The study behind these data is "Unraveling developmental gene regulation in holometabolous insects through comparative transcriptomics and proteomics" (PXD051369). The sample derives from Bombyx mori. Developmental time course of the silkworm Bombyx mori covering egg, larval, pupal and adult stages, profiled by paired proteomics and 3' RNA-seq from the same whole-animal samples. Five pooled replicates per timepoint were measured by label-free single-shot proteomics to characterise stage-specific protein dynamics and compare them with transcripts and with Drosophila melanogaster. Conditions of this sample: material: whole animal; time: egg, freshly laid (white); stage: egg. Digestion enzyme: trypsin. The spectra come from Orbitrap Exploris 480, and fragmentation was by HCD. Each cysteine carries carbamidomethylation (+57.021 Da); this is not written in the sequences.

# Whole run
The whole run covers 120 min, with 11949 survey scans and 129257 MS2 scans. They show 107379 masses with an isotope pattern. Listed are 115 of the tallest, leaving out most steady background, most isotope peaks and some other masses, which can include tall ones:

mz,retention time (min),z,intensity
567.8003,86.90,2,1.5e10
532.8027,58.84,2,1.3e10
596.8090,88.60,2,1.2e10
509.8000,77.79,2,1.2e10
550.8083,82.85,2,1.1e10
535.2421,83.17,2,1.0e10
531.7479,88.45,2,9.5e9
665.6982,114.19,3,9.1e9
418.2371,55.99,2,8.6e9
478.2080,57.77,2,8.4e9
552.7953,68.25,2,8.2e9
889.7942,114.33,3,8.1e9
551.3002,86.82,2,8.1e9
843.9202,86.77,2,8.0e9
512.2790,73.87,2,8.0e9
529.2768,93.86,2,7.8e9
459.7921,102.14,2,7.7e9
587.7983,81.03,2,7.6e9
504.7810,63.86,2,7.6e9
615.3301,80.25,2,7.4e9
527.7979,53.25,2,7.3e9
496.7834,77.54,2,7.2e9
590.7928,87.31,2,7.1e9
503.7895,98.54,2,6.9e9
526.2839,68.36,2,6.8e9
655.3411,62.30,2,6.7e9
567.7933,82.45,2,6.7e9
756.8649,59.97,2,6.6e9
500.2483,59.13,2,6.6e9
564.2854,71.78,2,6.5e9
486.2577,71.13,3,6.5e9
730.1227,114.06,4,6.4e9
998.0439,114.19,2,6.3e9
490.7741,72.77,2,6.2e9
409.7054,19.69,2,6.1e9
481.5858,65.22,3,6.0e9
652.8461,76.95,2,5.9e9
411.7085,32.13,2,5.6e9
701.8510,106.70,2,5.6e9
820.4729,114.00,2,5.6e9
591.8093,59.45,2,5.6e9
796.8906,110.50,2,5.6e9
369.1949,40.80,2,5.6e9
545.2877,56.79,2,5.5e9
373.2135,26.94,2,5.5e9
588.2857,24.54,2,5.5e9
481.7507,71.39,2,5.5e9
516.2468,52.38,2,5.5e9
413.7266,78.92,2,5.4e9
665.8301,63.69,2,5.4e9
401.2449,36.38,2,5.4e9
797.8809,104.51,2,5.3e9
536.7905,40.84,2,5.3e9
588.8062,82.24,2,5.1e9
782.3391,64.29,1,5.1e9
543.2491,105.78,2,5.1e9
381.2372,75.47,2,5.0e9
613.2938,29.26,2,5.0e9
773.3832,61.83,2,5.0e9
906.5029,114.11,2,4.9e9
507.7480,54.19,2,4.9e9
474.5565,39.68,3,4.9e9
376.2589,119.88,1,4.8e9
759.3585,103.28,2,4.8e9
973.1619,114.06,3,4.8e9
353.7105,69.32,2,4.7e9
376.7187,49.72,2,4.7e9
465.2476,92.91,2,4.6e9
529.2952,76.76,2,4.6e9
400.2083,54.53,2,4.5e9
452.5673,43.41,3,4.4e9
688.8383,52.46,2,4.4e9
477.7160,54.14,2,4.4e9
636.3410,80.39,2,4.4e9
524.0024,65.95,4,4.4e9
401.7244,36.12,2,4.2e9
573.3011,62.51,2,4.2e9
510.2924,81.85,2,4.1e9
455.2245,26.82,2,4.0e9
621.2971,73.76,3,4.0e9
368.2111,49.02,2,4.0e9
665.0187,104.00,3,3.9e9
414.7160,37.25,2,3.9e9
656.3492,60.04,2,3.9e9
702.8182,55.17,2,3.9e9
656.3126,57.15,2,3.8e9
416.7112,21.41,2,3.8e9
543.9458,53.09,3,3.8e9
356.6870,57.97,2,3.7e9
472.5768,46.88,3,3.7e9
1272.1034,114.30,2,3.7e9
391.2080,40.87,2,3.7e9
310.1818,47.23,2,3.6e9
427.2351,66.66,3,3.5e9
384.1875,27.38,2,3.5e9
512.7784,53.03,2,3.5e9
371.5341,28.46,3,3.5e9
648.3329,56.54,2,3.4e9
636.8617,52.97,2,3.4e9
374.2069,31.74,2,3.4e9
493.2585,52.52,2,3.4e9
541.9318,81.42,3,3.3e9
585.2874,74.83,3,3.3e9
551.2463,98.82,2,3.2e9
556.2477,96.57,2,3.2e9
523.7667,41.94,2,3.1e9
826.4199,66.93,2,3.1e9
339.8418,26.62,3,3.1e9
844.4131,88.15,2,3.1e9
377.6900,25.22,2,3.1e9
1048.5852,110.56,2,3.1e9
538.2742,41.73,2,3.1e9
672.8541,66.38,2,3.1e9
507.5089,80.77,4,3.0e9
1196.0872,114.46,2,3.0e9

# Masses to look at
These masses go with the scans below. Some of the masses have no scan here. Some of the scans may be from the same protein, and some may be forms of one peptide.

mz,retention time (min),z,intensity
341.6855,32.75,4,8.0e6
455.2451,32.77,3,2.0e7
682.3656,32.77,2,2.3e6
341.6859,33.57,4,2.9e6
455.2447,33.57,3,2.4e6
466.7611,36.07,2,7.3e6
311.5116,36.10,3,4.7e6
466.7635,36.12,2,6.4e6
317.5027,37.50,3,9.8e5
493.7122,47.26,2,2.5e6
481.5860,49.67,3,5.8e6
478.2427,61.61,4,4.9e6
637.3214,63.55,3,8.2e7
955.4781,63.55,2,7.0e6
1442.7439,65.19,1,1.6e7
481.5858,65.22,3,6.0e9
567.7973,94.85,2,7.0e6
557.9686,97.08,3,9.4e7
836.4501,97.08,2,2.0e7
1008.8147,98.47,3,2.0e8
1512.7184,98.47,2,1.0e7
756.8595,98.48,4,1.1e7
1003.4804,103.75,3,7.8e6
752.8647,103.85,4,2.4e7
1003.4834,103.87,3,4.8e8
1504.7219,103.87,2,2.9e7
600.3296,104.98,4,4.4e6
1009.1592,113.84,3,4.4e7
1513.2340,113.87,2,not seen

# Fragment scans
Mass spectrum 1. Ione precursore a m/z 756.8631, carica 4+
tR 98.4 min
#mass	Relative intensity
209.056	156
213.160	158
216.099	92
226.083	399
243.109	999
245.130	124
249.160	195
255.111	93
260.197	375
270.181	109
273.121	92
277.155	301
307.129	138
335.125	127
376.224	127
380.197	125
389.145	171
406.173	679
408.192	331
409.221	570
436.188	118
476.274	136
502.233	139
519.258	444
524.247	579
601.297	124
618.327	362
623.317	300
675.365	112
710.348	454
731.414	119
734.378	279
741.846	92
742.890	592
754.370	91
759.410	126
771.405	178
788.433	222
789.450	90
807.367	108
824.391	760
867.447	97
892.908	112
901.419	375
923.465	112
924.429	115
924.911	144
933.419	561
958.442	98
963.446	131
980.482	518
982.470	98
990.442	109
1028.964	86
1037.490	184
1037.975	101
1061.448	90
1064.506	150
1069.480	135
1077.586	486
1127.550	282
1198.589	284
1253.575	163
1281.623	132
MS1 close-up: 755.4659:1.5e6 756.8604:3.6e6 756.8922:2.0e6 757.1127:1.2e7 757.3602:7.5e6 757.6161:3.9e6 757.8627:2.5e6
What it could be:
  NQYLVLGVGTNPNGDHM[+15.9949]AFGVNSVDSFR: 99%
Peak annotations:
213.160: int LV
216.099: int TN
226.083: b2-NH3+
243.109: b2+
249.160: int YL-CO
255.111: int GTN-H2O
270.181: int VLG
273.121: int GTN
277.155: int YL
376.224: int YLV
389.145: b3-NH3+
406.173: b3+
409.221: y3+
502.233: b4-NH3+
519.258: b4+
524.247: y4+
601.297: b5-NH3+
618.327: b5+
623.317: y5+
710.348: y6+
731.414: b6+
741.846: y13++
771.405: b7-NH3+
788.433: b7+
807.367: y7-NH3+
824.391: y7+
901.419: y17-CH4SO++
923.465: y8+
924.911: y17-NH3++
933.419: y17++
958.442: y18-CH4SO++
980.482: y9+
990.442: y18++
1069.480: y20++
1127.550: y10+
1198.589: y11+
1281.623: y12-CH4SO+

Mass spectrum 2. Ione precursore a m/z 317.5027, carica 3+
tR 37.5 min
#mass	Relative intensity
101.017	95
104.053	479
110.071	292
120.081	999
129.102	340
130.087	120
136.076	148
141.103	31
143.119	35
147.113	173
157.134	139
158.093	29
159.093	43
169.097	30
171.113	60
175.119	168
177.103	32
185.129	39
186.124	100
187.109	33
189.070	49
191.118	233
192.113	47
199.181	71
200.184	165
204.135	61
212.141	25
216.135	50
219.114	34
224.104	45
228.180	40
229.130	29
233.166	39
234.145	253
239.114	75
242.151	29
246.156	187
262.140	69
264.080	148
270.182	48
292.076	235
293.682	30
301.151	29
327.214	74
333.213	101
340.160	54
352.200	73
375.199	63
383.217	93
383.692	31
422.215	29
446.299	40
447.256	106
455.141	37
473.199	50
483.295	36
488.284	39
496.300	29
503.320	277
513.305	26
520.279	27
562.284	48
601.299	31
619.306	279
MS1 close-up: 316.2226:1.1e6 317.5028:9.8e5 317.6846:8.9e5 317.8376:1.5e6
What it could be:
  LAFGDGKDK: 99%
Peak annotations:
120.081: immonium F
129.102: y1-H2O+
130.087: y1-NH3+
147.113: y1+
157.134: a2+
185.129: b2+
187.109: y3-NH3++
262.140: y2+
301.151: y6-H2O++
383.692: y7++
447.256: y4+
562.284: y5+
601.299: y6-H2O+
619.306: y6+

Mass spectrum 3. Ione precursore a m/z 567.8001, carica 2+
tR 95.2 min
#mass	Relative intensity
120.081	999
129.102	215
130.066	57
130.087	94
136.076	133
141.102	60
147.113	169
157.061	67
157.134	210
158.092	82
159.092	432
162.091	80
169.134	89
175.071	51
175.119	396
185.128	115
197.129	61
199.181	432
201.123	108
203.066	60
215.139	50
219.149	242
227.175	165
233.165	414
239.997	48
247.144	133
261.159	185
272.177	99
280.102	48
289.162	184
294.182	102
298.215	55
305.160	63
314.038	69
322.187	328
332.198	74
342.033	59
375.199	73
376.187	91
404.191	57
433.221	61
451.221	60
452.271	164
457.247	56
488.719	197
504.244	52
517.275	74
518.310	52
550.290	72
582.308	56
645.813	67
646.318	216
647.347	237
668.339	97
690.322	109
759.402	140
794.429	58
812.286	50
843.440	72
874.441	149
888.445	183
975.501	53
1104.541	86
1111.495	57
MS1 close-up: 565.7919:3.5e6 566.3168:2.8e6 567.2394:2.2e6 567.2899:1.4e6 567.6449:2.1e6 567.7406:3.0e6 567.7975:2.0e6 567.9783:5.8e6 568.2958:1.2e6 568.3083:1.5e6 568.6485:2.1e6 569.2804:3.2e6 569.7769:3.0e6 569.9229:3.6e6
What it could be:
  FIALWENNK: 99%
Peak annotations:
120.081: immonium F
129.102: y1-H2O+
130.087: y1-NH3+
147.113: y1+
159.092: immonium W
233.165: a2+
261.159: b2+
298.215: int IAL
332.198: b3+
375.199: y3+
504.244: y4+
690.322: y5+
874.441: b7+

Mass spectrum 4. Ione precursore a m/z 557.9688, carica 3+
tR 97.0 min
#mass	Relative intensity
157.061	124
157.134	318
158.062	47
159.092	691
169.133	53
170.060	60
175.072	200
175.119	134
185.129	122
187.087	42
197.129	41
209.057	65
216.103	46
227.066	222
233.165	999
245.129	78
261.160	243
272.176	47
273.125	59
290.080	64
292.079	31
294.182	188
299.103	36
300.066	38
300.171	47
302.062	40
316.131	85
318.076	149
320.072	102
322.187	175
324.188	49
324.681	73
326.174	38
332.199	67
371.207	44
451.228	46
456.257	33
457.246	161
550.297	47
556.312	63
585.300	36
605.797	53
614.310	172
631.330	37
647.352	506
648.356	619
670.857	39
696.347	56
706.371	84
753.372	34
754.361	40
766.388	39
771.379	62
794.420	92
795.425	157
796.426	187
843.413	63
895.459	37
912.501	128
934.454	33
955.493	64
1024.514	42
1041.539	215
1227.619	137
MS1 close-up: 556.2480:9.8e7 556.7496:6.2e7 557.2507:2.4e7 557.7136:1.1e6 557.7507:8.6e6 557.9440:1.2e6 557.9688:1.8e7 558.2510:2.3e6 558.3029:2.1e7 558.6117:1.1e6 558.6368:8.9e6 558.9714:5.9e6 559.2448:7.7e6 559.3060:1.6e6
Compared with scan 3, this peptide measures about 537.30 Da heavier. Recurring here: that scan's b2+ and b3+. Moved by the same mass: scan 3's y3+ to 912.501 (y7+ here), y4+ to 1041.539 (y8+ here), y5+ to 1227.619 (y9+ here).
What it could be:
  FIALWENNKVYFK: 99%
Peak annotations:
157.134: int IA-CO
159.092: immonium W
185.129: int IA
233.165: a2+
261.160: b2+
272.176: int LW-CO
294.182: y2+
300.171: int LW
316.131: int WE
332.199: b3+
371.207: int ALW
456.257: int NNKV
457.246: y3+
556.312: y4+
605.797: y9-NH3++
614.310: y9++
670.857: y10++
706.371: y11++
895.459: y7-NH3+
912.501: y7+
1024.514: y8-NH3+
1041.539: y8+
1227.619: y9+

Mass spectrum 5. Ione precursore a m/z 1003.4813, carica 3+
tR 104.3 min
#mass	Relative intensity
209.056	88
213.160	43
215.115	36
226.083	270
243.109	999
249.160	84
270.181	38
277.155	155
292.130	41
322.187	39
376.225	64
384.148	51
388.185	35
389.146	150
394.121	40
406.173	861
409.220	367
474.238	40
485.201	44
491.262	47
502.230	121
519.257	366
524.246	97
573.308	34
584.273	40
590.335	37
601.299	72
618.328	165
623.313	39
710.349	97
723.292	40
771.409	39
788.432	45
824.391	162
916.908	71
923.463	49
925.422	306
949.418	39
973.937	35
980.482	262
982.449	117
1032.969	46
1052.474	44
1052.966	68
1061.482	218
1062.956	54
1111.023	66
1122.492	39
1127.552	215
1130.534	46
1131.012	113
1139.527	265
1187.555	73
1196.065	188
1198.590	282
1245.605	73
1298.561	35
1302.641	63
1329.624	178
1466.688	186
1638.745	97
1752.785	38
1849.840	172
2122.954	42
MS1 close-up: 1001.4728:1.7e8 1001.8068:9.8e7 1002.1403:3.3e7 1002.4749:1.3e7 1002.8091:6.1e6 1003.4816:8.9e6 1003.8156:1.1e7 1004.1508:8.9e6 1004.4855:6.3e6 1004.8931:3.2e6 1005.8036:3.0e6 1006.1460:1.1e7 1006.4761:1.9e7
Relative to scan 1, this peptide measures about 16.00 Da lighter. Recurring here: that scan's y4+, y5+, y6+, y7+, y8+, y9+, y10+ and y11+. Shifted by that mass, divided by the ion's charge: scan 1's y17++ to 925.422, y18++ to 982.449, y20++ to 1061.482.
What it could be:
  NQYLVLGVGTNPNGDHMAFGVNSVDSFR: 99%
Peak annotations:
213.160: int LV
215.115: a2+
226.083: b2-NH3+
243.109: b2+
249.160: int YL-CO
270.181: int VLG
277.155: int YL
292.130: int QY
322.187: y2+
376.225: int YLV
389.146: b3-NH3+
406.173: b3+
409.220: y3+
491.262: a4+
502.230: b4-NH3+
519.257: b4+
524.246: y4+
590.335: a5+
601.299: b5-NH3+
618.328: b5+
623.313: y5+
710.349: y6+
771.409: b7-NH3+
788.432: b7+
824.391: y7+
916.908: y17-NH3++
923.463: y8+
925.422: y17++
973.937: y18-NH3++
980.482: y9+
982.449: y18++
1032.969: y19++
1052.474: y20-H2O++
1052.966: y20-NH3++
1061.482: y20++
1111.023: y21++
1127.552: y10+
1131.012: y22-NH3++
1139.527: y22++
1187.555: y23-NH3++
1196.065: y23++
1198.590: y11+
1245.605: y24++
1329.624: y12+
1466.688: y13+
1638.745: y15+
1752.785: y16+
1849.840: y17+

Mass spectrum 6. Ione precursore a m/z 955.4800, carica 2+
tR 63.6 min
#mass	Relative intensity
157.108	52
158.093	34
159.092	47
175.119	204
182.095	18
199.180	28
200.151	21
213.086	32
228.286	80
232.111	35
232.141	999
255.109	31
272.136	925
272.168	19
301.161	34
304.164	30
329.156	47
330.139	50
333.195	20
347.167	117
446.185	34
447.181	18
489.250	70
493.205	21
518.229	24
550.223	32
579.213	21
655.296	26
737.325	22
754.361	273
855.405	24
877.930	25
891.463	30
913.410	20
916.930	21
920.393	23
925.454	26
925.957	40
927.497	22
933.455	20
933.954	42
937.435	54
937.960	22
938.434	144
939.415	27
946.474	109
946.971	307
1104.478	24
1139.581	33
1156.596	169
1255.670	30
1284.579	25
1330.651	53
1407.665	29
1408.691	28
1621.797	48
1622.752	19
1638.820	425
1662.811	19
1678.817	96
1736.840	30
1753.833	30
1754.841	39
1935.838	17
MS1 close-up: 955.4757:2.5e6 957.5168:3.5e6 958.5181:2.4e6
What it could be:
  RDGLALTLSNDVHGNDGR: 99%
Peak annotations:
157.108: y1-H2O+
158.093: y1-NH3+
175.119: y1+
232.141: y2+
255.109: b2-NH3+
272.136: b2+
301.161: a3+
329.156: b3+
330.139: y3-NH3+
347.167: y3+
518.229: y5+
655.296: y6+
737.325: y7-NH3+
754.361: y7+
946.474: precursor-H2O++
946.971: precursor-NH3++
1139.581: b11-NH3+
1156.596: b11+
1255.670: b12+
1284.579: y12+
1621.797: y16-NH3+
1638.820: y16+
1678.817: b16+
1736.840: y17-NH3+
1753.833: y17+
1754.841: y17+ 13C

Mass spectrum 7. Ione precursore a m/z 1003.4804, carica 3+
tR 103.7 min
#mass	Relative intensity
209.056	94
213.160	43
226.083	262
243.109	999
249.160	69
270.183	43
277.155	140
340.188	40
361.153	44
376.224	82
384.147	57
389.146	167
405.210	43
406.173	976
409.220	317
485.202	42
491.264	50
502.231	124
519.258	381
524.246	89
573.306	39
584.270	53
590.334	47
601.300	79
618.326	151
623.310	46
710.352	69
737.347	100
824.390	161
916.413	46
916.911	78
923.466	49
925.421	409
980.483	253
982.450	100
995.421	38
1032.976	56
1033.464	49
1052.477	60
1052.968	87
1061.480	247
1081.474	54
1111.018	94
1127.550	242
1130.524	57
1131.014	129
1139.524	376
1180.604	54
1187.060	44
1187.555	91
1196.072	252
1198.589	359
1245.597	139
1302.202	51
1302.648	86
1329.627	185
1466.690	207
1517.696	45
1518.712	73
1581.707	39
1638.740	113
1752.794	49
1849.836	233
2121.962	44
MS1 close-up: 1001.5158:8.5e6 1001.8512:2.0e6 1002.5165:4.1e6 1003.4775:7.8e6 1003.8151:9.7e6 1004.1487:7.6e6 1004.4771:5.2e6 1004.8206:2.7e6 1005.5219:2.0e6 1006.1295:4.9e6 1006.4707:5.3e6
Same precursor as scan 5. Recurring here: scan 5's y17++, y18++, y19++, y20++, y21++, y22++, y23++ and y24++.
What it could be:
  NQYLVLGVGTNPNGDHMAFGVNSVDSFR: 99%
Peak annotations:
213.160: int LV
226.083: b2-NH3+
243.109: b2+
249.160: int YL-CO
270.183: int VLG
277.155: int YL
376.224: int YLV
389.146: b3-NH3+
406.173: b3+
409.220: y3+
491.264: a4+
502.231: b4-NH3+
519.258: b4+
524.246: y4+
590.334: a5+
601.300: b5-NH3+
618.326: b5+
623.310: y5+
710.352: y6+
824.390: y7+
916.413: y17-H2O++
916.911: y17-NH3++
923.466: y8+
925.421: y17++
980.483: y9+
982.450: y18++
1032.976: y19++
1052.477: y20-H2O++
1052.968: y20-NH3++
1061.480: y20++
1111.018: y21++
1127.550: y10+
1130.524: y22-H2O++
1131.014: y22-NH3++
1139.524: y22++
1187.060: y23-H2O++
1187.555: y23-NH3++
1196.072: y23++
1198.589: y11+
1245.597: y24++
1329.627: y12+
1466.690: y13+
1581.707: y14+
1638.740: y15+
1752.794: y16+
1849.836: y17+
2121.962: y20+

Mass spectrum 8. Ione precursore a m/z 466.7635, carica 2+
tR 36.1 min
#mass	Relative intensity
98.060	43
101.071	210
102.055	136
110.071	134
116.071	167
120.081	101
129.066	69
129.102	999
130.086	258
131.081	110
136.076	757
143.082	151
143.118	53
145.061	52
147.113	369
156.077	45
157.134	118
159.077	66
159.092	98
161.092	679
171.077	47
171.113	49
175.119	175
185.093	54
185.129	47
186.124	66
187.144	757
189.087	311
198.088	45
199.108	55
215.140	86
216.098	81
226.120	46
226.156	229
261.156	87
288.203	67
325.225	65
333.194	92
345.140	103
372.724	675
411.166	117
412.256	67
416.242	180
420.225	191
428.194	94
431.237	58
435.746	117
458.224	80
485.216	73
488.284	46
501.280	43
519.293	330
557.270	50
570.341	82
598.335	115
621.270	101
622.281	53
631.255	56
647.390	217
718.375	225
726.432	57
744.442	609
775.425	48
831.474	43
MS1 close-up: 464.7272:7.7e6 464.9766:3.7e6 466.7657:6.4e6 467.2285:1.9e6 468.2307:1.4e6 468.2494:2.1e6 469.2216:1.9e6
What it could be:
  TSPKVSWK: 99%
Peak annotations:
129.102: y1-H2O+
130.086: y1-NH3+
147.113: y1+
159.092: immonium W
161.092: a2+
171.077: b2-H2O+
189.087: b2+
199.108: b4-NH3++
325.225: int PKV
333.194: y2+
372.724: y6++
412.256: int SPKV
416.242: y7++
420.225: y3+
501.280: y4-H2O+
519.293: y4+
598.335: int PKVSW
647.390: y5+
726.432: y6-H2O+
744.442: y6+
831.474: y7+

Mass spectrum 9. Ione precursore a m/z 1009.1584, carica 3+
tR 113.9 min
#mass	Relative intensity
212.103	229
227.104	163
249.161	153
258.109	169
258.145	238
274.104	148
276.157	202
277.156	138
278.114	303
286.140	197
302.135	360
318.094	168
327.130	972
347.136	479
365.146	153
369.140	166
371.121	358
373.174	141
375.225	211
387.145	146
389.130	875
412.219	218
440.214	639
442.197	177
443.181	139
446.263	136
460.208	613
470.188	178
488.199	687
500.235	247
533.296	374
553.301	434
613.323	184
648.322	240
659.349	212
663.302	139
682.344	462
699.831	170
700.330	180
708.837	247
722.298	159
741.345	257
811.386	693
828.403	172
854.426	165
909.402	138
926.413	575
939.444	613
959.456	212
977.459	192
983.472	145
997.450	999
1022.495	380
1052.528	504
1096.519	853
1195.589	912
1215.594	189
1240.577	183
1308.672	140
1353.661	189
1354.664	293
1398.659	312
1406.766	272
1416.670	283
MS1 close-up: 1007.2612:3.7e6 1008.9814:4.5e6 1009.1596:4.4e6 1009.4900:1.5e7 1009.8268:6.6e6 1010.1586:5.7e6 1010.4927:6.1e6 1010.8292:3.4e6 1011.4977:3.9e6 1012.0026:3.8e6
What it could be:
  SDVPNDILEEQLYNSIVVADYDSAVEK: 99%
Peak annotations:
258.145: y2-H2O+
274.104: int DSA
276.157: y2+
286.140: int VAD
302.135: b3+
327.130: int PND
347.136: int YNS-H2O
365.146: int YNS
373.174: int DSAV
375.225: y3+
440.214: int PNDI
446.263: y4+
500.235: int LEEQ
533.296: y5+
553.301: int PNDIL
648.322: y6+
682.344: int PNDILE
741.345: b7+
811.386: y7+
828.403: y15-NH3++
854.426: b8+
926.413: y8+
983.472: b9+
997.450: y9+
1096.519: y10+
1195.589: y11+
1240.577: b11+
1308.672: y12+
1353.661: b12+
1354.664: b12+ 13C

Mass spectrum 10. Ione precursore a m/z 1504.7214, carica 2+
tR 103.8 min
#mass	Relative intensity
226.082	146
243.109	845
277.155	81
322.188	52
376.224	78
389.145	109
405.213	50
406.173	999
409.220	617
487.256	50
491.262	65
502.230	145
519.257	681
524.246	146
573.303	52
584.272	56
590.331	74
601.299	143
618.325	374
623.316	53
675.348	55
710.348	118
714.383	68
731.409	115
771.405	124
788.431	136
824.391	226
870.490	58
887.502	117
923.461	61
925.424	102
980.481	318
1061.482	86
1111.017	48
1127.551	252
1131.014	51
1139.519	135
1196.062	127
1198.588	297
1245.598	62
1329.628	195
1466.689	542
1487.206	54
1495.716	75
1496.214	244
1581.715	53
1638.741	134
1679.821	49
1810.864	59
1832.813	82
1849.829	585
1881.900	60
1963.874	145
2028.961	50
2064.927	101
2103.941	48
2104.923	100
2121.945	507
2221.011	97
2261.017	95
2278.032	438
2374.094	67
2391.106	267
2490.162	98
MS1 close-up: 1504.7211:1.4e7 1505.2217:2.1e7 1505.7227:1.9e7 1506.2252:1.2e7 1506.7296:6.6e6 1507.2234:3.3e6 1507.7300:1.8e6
The same neutral mass as scan 5, in a different charge state and at about the same time. The peaks in common include that scan's y15+, y17+, y17++, y20++, y21++, y22++, y23++ and y24++.
What it could be:
  NQYLVLGVGTNPNGDHMAFGVNSVDSFR: 99%
Peak annotations:
226.082: b2-NH3+
243.109: b2+
277.155: int YL
322.188: y2+
376.224: int YLV
389.145: b3-NH3+
405.213: int QYL
406.173: b3+
409.220: y3+
491.262: a4+
502.230: b4-NH3+
519.257: b4+
524.246: y4+
590.331: a5+
601.299: b5-NH3+
618.325: b5+
623.316: y5+
710.348: y6+
714.383: b6-NH3+
731.409: b6+
771.405: b7-NH3+
788.431: b7+
824.391: y7+
887.502: b8+
923.461: y8+
925.424: y17++
980.481: y9+
1061.482: y20++
1111.017: y21++
1127.551: y10+
1131.014: y22-NH3++
1139.519: y22++
1196.062: y23++
1198.588: y11+
1245.598: y24++
1329.628: y12+
1466.689: y13+
1495.716: precursor-H2O++
1496.214: precursor-NH3++
1581.715: y14+
1638.741: y15+
1679.821: b16+
1810.864: b17+
1832.813: y17-NH3+
1849.829: y17+
1881.900: b18+
1963.874: y18+
2028.961: b19+
2064.927: y19+
2103.941: y20-H2O+
2104.923: y20-NH3+
2121.945: y20+
2221.011: y21+
2261.017: y22-NH3+
2278.032: y22+
2374.094: y23-NH3+
2391.106: y23+

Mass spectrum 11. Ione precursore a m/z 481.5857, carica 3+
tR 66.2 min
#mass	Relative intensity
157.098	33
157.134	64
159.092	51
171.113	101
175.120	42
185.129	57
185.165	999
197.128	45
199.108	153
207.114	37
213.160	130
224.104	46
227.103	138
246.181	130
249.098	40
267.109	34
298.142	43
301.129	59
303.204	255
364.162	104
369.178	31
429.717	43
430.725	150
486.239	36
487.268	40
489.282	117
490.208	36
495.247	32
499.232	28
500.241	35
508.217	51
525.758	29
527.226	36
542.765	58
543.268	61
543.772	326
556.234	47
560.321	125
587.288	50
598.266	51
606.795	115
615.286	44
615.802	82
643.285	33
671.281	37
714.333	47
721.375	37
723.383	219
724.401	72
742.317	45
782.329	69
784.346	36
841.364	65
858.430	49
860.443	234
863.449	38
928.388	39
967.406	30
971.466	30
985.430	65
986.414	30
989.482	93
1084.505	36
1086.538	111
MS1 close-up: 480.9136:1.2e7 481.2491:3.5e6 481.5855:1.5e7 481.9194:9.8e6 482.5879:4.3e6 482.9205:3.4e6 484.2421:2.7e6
What it could be:
  VIGSPEHYAWGVK: 99%
Peak annotations:
157.098: int GV
159.092: immonium W
171.113: int IG
185.165: a2+
199.108: int PE-CO
213.160: b2+
227.103: int PE
246.181: y2+
249.098: int EH-H2O
267.109: int EH
301.129: int HY
303.204: y3+
364.162: int PEH
430.725: y7++
486.239: y8-H2O++
489.282: y4+
495.247: y8++
527.226: int PEHY
543.772: y9++
560.321: y5+
587.288: y10++
598.266: int PEHYA
606.795: y11-H2O++
615.802: y11++
723.383: y6+
784.346: int PEHYAW
860.443: y7+
971.466: y8-H2O+
989.482: y8+
1086.538: y9+

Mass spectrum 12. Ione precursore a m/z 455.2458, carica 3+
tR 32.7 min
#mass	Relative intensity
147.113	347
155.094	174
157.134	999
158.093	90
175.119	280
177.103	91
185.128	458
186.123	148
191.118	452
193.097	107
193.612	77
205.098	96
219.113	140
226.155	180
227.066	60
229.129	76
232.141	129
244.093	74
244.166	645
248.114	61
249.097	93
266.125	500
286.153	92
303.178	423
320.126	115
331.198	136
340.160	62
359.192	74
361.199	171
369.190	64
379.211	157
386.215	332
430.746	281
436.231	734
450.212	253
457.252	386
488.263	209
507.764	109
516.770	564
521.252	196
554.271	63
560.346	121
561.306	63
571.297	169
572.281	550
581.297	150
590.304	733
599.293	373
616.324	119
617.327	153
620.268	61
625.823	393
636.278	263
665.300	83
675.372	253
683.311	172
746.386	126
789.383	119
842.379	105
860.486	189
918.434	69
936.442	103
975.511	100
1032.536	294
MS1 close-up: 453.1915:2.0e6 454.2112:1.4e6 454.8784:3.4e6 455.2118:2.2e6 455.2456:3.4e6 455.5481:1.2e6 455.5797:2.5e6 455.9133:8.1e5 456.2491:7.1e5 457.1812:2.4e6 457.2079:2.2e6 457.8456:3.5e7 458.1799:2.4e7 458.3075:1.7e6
Against scan 2, this peptide measures about 413.23 Da heavier. Shared peaks include that scan's b2+ and y1+. Shifted by that mass, divided by the ion's charge: that scan's y2+ to 675.372 (y6+ here), y4+ to 860.486 (y8+ here), y5+ to 975.511 (y9+ here), y6+ to 1032.536 (y10+ here), y7++ to 590.304 (y11++ here).
What it could be:
  LAFGDGKDKTSPK: 99%
Peak annotations:
147.113: y1+
157.134: a2+
177.103: int FG-CO
185.128: b2+
186.123: int GK
191.118: int AF-CO
205.098: int FG
219.113: int AF
226.155: y2-H2O+
244.166: y2+
320.126: int FGD
331.198: y3+
430.746: y8++
488.263: y9++
507.764: y10-H2O++
516.770: y10++
560.346: y5+
581.297: y11-H2O++
590.304: y11++
625.823: y12++
675.372: y6+
860.486: y8+
975.511: y9+
1032.536: y10+
Further peaks fit a co-eluting peptide: HQLGYQDAM[+15.9949]AGR (3+), giving y1+ 175.119, y2+ 232.141, b2+ 266.125, y3+ 303.178, b3+ 379.211, b4+ 436.231, y4+ 450.212, y5+ 521.252, b5+ 599.293, y6+ 636.278, b7+ 842.379

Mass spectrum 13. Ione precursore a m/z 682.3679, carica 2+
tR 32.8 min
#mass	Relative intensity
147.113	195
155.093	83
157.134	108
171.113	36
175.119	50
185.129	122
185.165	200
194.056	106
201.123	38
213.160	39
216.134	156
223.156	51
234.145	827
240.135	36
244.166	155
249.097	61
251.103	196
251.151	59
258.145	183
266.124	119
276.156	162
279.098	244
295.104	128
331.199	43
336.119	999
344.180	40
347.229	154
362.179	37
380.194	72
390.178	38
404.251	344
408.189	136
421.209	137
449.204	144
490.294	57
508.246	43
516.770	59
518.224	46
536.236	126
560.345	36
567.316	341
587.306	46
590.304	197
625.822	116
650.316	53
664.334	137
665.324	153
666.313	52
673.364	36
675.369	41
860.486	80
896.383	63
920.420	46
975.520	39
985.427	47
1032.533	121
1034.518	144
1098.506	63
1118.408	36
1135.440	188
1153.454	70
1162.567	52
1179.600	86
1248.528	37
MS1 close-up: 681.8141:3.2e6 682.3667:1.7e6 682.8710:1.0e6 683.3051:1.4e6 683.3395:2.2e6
The same neutral mass as scan 12, in a different charge state and at about the same time. Shared peaks include scan 12's y5+, y6+, y8+, y9+, y10+, y10++, y11++ and y12++.
What it could be:
  LAFGDGKDKTSPK: 99%
Peak annotations:
147.113: y1+
157.134: a2+
185.129: b2+
244.166: y2+
331.199: y3+
516.770: y10++
560.345: y5+
590.304: y11++
625.822: y12++
673.364: precursor-H2O++
675.369: y6+
860.486: y8+
975.520: y9+
1032.533: y10+
1162.567: y11-NH3+
1179.600: y11+

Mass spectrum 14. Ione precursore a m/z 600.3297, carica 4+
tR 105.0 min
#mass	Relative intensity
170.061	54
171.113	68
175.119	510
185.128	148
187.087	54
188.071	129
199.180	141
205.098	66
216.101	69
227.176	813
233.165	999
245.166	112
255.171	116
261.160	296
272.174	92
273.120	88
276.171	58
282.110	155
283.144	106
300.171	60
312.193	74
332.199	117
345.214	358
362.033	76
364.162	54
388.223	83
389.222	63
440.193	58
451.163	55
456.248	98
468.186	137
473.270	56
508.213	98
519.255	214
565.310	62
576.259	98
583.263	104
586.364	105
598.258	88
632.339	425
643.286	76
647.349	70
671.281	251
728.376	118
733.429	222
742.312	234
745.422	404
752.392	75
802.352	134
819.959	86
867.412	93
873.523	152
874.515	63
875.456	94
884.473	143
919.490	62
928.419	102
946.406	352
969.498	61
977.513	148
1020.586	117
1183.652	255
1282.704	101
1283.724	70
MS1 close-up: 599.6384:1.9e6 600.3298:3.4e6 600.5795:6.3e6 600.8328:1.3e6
Relative to scan 4, this peptide measures about 726.41 Da heavier. Shared peaks include that scan's b2+ and b3+. Moved by the same mass, divided by the ion's charge: scan 4's y2+ to 1020.586 (y8+ here), y3+ to 1183.652 (y9+ here), y4+ to 1282.704 (y10+ here), y9++ to 977.513 (y15++ here).
What it could be:
  FIALWENNKVYFKILNTER: 99%
Peak annotations:
175.119: y1+
185.128: int IA
199.180: int IL-CO
216.101: int NT
227.176: int IL
233.165: a2+
261.160: b2+
272.174: int LW-CO
276.171: int FK
300.171: int LW
332.199: b3+
519.255: y4+
632.339: y5+
745.422: y6+
819.959: y13++
873.523: y7+
884.473: y14++
977.513: y15++
1020.586: y8+
1183.652: y9+
1282.704: y10+

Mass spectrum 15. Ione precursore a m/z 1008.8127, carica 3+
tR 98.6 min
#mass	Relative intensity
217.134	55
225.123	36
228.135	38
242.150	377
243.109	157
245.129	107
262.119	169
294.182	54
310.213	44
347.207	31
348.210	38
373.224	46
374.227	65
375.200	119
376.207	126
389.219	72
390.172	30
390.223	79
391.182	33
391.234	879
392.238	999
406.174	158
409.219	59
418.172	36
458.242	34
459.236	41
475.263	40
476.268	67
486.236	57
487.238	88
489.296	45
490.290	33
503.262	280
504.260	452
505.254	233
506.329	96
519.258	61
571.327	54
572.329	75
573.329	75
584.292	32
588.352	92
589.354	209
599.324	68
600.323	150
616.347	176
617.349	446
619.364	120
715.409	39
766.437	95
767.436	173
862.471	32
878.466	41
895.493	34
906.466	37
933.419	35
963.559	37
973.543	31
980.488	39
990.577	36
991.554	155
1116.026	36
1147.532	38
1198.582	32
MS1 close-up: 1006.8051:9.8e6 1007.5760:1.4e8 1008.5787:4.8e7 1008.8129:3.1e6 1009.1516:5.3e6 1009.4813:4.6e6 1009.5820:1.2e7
Same neutral mass as scan 1, in a different charge state and at about the same time. The peaks in common include that scan's b2+, b3+, b4+, y3+, y9+, y11+ and y17++.
What it could be:
  NQYLVLGVGTNPNGDHM[+15.9949]AFGVNSVDSFR: 90%
Peak annotations:
243.109: b2+
406.174: b3+
409.219: y3+
519.258: b4+
600.323: b5-H2O+
933.419: y17++
980.488: y9+
1147.532: y22++
1198.582: y11+

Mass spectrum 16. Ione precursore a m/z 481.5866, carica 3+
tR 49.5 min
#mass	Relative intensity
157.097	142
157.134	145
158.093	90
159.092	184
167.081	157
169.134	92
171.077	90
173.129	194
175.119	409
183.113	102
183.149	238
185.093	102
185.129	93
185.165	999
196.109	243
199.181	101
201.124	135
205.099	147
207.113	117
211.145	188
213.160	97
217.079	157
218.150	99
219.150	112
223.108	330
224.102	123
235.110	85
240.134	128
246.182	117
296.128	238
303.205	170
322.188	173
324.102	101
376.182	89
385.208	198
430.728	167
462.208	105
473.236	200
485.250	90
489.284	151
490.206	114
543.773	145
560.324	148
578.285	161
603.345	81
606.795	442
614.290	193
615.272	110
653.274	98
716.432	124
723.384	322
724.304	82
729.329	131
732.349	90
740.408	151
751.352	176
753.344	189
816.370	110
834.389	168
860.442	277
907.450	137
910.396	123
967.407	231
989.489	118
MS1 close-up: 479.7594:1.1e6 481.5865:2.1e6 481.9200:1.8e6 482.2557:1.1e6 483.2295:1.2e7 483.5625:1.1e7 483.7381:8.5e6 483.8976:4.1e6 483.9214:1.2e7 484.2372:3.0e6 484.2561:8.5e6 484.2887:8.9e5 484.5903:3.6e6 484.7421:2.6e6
Same precursor as scan 11, but 17 min earlier. The peaks in common include scan 11's y3+, y4+, y5+, y6+, y7+, y7++, y8+ and y9++.
What it could be:
  VIGSPEHYAWGVK: 99%
Peak annotations:
159.092: immonium W
185.165: a2+
213.160: b2+
246.182: y2+
303.205: y3+
430.728: y7++
489.284: y4+
543.773: y9++
560.324: y5+
578.285: y10-H2O++
606.795: y11-H2O++
723.384: y6+
860.442: y7+
989.489: y8+

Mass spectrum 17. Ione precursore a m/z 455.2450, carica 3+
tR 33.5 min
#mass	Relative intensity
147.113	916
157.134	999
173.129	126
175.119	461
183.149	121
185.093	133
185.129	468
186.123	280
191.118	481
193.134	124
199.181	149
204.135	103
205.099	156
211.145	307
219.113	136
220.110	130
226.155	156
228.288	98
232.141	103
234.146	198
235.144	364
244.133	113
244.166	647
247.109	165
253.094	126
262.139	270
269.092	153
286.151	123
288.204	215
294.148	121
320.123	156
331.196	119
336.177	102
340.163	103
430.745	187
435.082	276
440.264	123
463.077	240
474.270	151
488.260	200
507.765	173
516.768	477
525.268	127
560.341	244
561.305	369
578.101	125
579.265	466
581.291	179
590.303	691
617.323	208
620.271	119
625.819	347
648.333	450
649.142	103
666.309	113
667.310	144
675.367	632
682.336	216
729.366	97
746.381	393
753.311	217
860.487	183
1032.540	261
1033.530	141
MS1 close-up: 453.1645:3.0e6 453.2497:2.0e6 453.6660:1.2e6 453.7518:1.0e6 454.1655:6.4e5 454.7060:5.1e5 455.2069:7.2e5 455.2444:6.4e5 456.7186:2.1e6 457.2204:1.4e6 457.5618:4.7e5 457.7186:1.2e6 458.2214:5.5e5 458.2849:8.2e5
The same precursor as scan 12. Recurring here: that scan's y6+, y8+, y8++, y9++, y10+, y10++, y11++ and y12++.
What it could be:
  LAFGDGKDKTSPK: 99%
Peak annotations:
147.113: y1+
157.134: a2+
185.093: int SP
185.129: b2+
186.123: int GK
191.118: int AF-CO
205.099: int FG
219.113: int AF
226.155: y2-H2O+
244.166: y2+
320.123: int FGD
331.196: y3+
336.177: b7-H2O++
430.745: y8++
488.260: y9++
507.765: y10-H2O++
516.768: y10++
560.341: y5+
581.291: y11-H2O++
590.303: y11++
625.819: y12++
675.367: y6+
860.487: y8+
1032.540: y10+
1033.530: b10+

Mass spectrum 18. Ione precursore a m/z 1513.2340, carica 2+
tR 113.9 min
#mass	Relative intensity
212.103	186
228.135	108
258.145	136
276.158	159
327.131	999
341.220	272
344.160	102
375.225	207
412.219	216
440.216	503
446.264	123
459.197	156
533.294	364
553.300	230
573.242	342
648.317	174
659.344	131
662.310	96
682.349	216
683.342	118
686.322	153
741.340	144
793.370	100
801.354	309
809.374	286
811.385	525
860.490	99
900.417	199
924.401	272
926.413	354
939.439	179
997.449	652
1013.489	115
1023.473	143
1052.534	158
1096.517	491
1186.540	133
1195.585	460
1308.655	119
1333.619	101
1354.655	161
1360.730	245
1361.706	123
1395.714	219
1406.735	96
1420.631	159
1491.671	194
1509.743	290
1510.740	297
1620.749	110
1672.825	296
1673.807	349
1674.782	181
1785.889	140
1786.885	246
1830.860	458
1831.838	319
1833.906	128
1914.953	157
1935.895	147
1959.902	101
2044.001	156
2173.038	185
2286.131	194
The same neutral mass as scan 9, in a different charge state and at about the same time. Recurring here: that scan's y5+, y6+, y7+, y8+, y9+, y10+, y11+ and y12+.
What it could be:
  SDVPNDILEEQLYNSIVVADYDSAVEK: 99%
Peak annotations:
258.145: y2-H2O+
276.158: y2+
327.131: int PND
375.225: y3+
440.216: int PNDI
446.264: y4+
533.294: y5+
553.300: int PNDIL
648.317: y6+
741.340: b7+
793.370: y7-H2O+
811.385: y7+
926.413: y8+
997.449: y9+
1013.489: y18-NH3++
1096.517: y10+
1195.585: y11+
1308.655: y12+
1395.714: y13+
1509.743: y14+
1510.740: y14+ 13C
1672.825: y15+
1785.889: y16+
1786.885: y16+ 13C
1830.860: b16+

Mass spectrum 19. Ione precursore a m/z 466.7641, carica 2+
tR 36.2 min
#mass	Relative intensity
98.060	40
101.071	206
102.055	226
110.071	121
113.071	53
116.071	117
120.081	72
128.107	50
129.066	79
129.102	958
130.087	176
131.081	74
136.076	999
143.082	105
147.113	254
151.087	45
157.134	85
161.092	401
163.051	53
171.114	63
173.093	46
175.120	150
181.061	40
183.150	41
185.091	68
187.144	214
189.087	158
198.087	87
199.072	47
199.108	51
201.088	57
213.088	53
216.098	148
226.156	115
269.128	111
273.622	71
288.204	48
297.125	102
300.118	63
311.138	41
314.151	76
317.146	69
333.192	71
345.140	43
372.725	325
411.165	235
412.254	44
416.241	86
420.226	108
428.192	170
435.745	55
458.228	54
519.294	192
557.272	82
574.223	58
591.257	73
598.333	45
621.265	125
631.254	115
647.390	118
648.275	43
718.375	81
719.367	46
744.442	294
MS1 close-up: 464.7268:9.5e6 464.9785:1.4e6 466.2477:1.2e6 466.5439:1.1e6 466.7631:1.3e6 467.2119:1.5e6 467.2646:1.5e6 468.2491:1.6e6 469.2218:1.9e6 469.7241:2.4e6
Same precursor as scan 8 and at about the same time. Shared peaks include scan 8's y1+, y2+, y3+, y4+, y5+, y6+, y6++ and y7++.
What it could be:
  TSPKVSWK: 99%
Peak annotations:
129.102: y1-H2O+
130.087: y1-NH3+
147.113: y1+
161.092: a2+
189.087: b2+
199.108: b4-NH3++
333.192: y2+
372.725: y6++
412.254: int SPKV
416.241: y7++
420.226: y3+
519.294: y4+
598.333: int PKVSW
647.390: y5+
744.442: y6+

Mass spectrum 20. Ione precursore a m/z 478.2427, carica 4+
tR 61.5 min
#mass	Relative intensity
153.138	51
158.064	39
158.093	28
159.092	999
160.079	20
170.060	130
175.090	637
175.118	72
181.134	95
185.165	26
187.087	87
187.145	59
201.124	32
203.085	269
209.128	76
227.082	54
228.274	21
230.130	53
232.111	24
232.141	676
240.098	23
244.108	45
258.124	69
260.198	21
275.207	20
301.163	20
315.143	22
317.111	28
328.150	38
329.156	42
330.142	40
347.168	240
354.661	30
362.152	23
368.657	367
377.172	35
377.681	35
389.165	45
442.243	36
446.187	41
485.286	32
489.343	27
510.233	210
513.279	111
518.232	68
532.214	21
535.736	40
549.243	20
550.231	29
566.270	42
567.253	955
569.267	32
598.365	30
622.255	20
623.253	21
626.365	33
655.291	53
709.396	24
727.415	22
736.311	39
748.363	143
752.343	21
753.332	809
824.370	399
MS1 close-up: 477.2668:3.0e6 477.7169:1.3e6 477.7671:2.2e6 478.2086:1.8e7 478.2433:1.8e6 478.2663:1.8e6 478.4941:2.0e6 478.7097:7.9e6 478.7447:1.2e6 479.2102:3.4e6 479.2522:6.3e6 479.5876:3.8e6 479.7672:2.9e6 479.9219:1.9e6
Same neutral mass as scan 6, in a different charge state, but 2 min earlier. Shared peaks include scan 6's b3+, y1+, y2+, y3+, y5+ and y6+.
What it could be:
  RDGLALTLSNDVHGNDGR: 99%
Peak annotations:
158.093: y1-NH3+
175.118: y1+
232.141: y2+
301.163: a3+
317.111: int SND
328.150: y6++
329.156: b3+
330.142: y3-NH3+
347.168: y3+
377.681: y7++
442.243: b4+
485.286: a5+
513.279: b5+
518.232: y5+
535.736: y10++
598.365: a6+
626.365: b6+
655.291: y6+
709.396: b7-H2O+
727.415: b7+

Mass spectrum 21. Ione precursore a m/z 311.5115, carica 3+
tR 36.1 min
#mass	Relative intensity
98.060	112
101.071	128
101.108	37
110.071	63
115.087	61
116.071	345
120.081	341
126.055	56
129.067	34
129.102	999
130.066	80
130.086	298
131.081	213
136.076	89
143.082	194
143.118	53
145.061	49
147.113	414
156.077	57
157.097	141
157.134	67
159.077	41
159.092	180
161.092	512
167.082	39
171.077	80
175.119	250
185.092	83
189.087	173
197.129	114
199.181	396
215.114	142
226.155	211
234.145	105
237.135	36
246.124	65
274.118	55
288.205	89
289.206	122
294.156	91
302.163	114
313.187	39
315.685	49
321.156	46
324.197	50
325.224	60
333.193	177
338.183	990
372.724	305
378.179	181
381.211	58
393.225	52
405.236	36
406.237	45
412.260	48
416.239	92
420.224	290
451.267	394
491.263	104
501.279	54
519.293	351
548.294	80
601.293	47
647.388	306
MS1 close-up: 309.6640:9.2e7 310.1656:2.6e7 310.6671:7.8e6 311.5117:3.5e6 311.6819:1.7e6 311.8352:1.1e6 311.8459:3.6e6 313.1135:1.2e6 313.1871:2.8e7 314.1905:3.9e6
Same neutral mass as scan 8, at another charge and at about the same time. The peaks in common include that scan's b2+, y1+, y2+, y3+, y4+, y5+, y6++ and y7++.
What it could be:
  TSPKVSWK: 99%
Peak annotations:
101.108: immonium K
129.102: y1-H2O+
130.086: y1-NH3+
147.113: y1+
159.092: immonium W
161.092: a2+
171.077: b2-H2O+
189.087: b2+
313.187: int SPK
315.685: y5-NH3++
324.197: y5++
325.224: int PKV
333.193: y2+
372.724: y6++
416.239: y7++
420.224: y3+
501.279: y4-H2O+
519.293: y4+
647.388: y5+

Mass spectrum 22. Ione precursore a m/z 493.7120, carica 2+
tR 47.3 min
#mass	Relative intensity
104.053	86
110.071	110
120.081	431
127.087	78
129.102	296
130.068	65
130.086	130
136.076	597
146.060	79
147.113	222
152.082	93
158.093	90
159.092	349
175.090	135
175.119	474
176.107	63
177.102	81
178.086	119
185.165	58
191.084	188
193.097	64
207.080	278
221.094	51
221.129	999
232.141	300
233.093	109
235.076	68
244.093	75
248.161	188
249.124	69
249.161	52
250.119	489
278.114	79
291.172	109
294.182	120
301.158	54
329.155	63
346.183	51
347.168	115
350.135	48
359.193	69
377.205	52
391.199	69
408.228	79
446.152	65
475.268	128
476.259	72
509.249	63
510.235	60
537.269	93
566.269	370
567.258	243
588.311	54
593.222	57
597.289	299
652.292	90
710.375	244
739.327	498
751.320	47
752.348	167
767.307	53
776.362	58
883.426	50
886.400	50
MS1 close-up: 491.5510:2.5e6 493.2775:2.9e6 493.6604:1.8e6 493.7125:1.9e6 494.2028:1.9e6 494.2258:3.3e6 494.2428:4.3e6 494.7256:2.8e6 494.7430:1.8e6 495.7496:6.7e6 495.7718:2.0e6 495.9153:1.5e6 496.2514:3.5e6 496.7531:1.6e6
What it could be:
  M[+15.9949]SWGYNGR: 99%
Peak annotations:
104.053: immonium M
136.076: immonium Y
158.093: y1-NH3+
159.092: immonium W
175.119: y1+
207.080: a2+
232.141: y2+
235.076: b2+
329.155: y3-NH3+
346.183: y3+
509.249: y4+
566.269: y5+
752.348: y6+
Further peaks fit a co-eluting peptide: NYLGYETK (2+), giving y1+ 147.113, y2+ 248.161, b2+ 278.114, y3+ 377.205, b3+ 391.199, y5+ 597.289, y6+ 710.375

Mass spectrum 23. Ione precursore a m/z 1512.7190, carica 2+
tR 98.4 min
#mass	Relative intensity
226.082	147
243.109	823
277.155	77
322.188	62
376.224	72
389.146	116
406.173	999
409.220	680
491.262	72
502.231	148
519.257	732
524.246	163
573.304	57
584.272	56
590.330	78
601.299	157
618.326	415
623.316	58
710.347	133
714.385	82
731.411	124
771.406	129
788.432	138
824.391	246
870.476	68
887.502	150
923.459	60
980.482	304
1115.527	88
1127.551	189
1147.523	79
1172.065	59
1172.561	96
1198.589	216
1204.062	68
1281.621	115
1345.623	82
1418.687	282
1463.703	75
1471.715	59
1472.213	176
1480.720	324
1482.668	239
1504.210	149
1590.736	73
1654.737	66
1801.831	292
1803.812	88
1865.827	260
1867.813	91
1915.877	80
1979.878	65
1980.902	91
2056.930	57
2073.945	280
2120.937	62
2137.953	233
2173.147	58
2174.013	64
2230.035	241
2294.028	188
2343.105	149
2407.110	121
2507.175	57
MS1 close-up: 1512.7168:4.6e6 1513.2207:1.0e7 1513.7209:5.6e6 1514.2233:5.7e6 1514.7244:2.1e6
The same neutral mass as scan 1, at another charge and at about the same time. Shared peaks include scan 1's y4+, y5+, y6+, y7+, y8+, y9+, y10+ and y11+.
What it could be:
  NQYLVLGVGTNPNGDHM[+15.9949]AFGVNSVDSFR: 99%
Peak annotations:
226.082: b2-NH3+
243.109: b2+
277.155: int YL
322.188: y2+
376.224: int YLV
389.146: b3-NH3+
406.173: b3+
409.220: y3+
491.262: a4+
502.231: b4-NH3+
519.257: b4+
524.246: y4+
590.330: a5+
601.299: b5-NH3+
618.326: b5+
623.316: y5+
710.347: y6+
714.385: b6-NH3+
731.411: b6+
771.406: b7-NH3+
788.432: b7+
824.391: y7+
870.476: b8-NH3+
887.502: b8+
923.459: y8+
980.482: y9+
1115.527: y22-CH4SO++
1127.551: y10+
1147.523: y22++
1172.065: y23-CH4SO++
1172.561: y23-CH4SO++ 13C
1198.589: y11+
1204.062: y23++
1281.621: y12-CH4SO+
1345.623: y12+
1418.687: y13-CH4SO+
1480.720: precursor-CH4SO++
1504.210: precursor-NH3++
1590.736: y15-CH4SO+
1654.737: y15+
1801.831: y17-CH4SO+
1865.827: y17+
1915.877: y18-CH4SO+
1979.878: y18+
2073.945: y20-CH4SO+
2137.953: y20+
2230.035: y22-CH4SO+
2294.028: y22+
2343.105: y23-CH4SO+
2407.110: y23+

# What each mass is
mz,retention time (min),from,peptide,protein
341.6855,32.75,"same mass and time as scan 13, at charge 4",LAFGDGKDKTSPK,a variant or close relative of LP3
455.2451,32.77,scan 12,LAFGDGKDKTSPK,a variant or close relative of LP3
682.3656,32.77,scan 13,LAFGDGKDKTSPK,a variant or close relative of LP3
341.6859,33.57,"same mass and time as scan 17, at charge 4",LAFGDGKDKTSPK,a variant or close relative of LP3
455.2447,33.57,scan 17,LAFGDGKDKTSPK,a variant or close relative of LP3
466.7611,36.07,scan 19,TSPKVSWK,a variant or close relative of LP3
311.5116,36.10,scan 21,TSPKVSWK,a variant or close relative of LP3
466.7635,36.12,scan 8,TSPKVSWK,a variant or close relative of LP3
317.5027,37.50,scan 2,LAFGDGKDK,a variant or close relative of LP3
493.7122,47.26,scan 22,M[+15.9949]SWGYNGR,a variant or close relative of LP3
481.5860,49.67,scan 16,VIGSPEHYAWGVK,a variant or close relative of LP3
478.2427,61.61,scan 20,RDGLALTLSNDVHGNDGR,a variant or close relative of LP3
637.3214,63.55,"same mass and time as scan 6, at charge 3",RDGLALTLSNDVHGNDGR,a variant or close relative of LP3
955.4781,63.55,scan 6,RDGLALTLSNDVHGNDGR,a variant or close relative of LP3
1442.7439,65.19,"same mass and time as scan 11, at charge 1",VIGSPEHYAWGVK,a variant or close relative of LP3
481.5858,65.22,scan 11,VIGSPEHYAWGVK,a variant or close relative of LP3
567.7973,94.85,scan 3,FIALWENNK,a variant or close relative of LP3
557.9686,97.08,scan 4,FIALWENNKVYFK,a variant or close relative of LP3
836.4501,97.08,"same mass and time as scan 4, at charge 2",FIALWENNKVYFK,a variant or close relative of LP3
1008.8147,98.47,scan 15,NQYLVLGVGTNPNGDHM[+15.9949]AFGVNSVDSFR,a variant or close relative of LP3
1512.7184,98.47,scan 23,NQYLVLGVGTNPNGDHM[+15.9949]AFGVNSVDSFR,a variant or close relative of LP3
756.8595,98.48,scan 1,NQYLVLGVGTNPNGDHM[+15.9949]AFGVNSVDSFR,a variant or close relative of LP3
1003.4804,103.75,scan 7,NQYLVLGVGTNPNGDHMAFGVNSVDSFR,a variant or close relative of LP3
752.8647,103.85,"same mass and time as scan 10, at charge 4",NQYLVLGVGTNPNGDHMAFGVNSVDSFR,a variant or close relative of LP3
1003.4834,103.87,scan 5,NQYLVLGVGTNPNGDHMAFGVNSVDSFR,a variant or close relative of LP3
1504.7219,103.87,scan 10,NQYLVLGVGTNPNGDHMAFGVNSVDSFR,a variant or close relative of LP3
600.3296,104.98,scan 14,FIALWENNKVYFKILNTER,a variant or close relative of LP3
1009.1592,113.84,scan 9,SDVPNDILEEQLYNSIVVADYDSAVEK,a variant or close relative of LP3
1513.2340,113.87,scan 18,SDVPNDILEEQLYNSIVVADYDSAVEK,a variant or close relative of LP3

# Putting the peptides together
- Scans 1, 2, 3, 4, 5, 6, 7, 8, 9, 10, 11, 12, 13, 14, 15, 16, 17, 18, 19, 20, 21, 22 and 23: 11 peptides of Low molecular mass lipoprotein 3 (LP3, Q00802) or of its close relatives.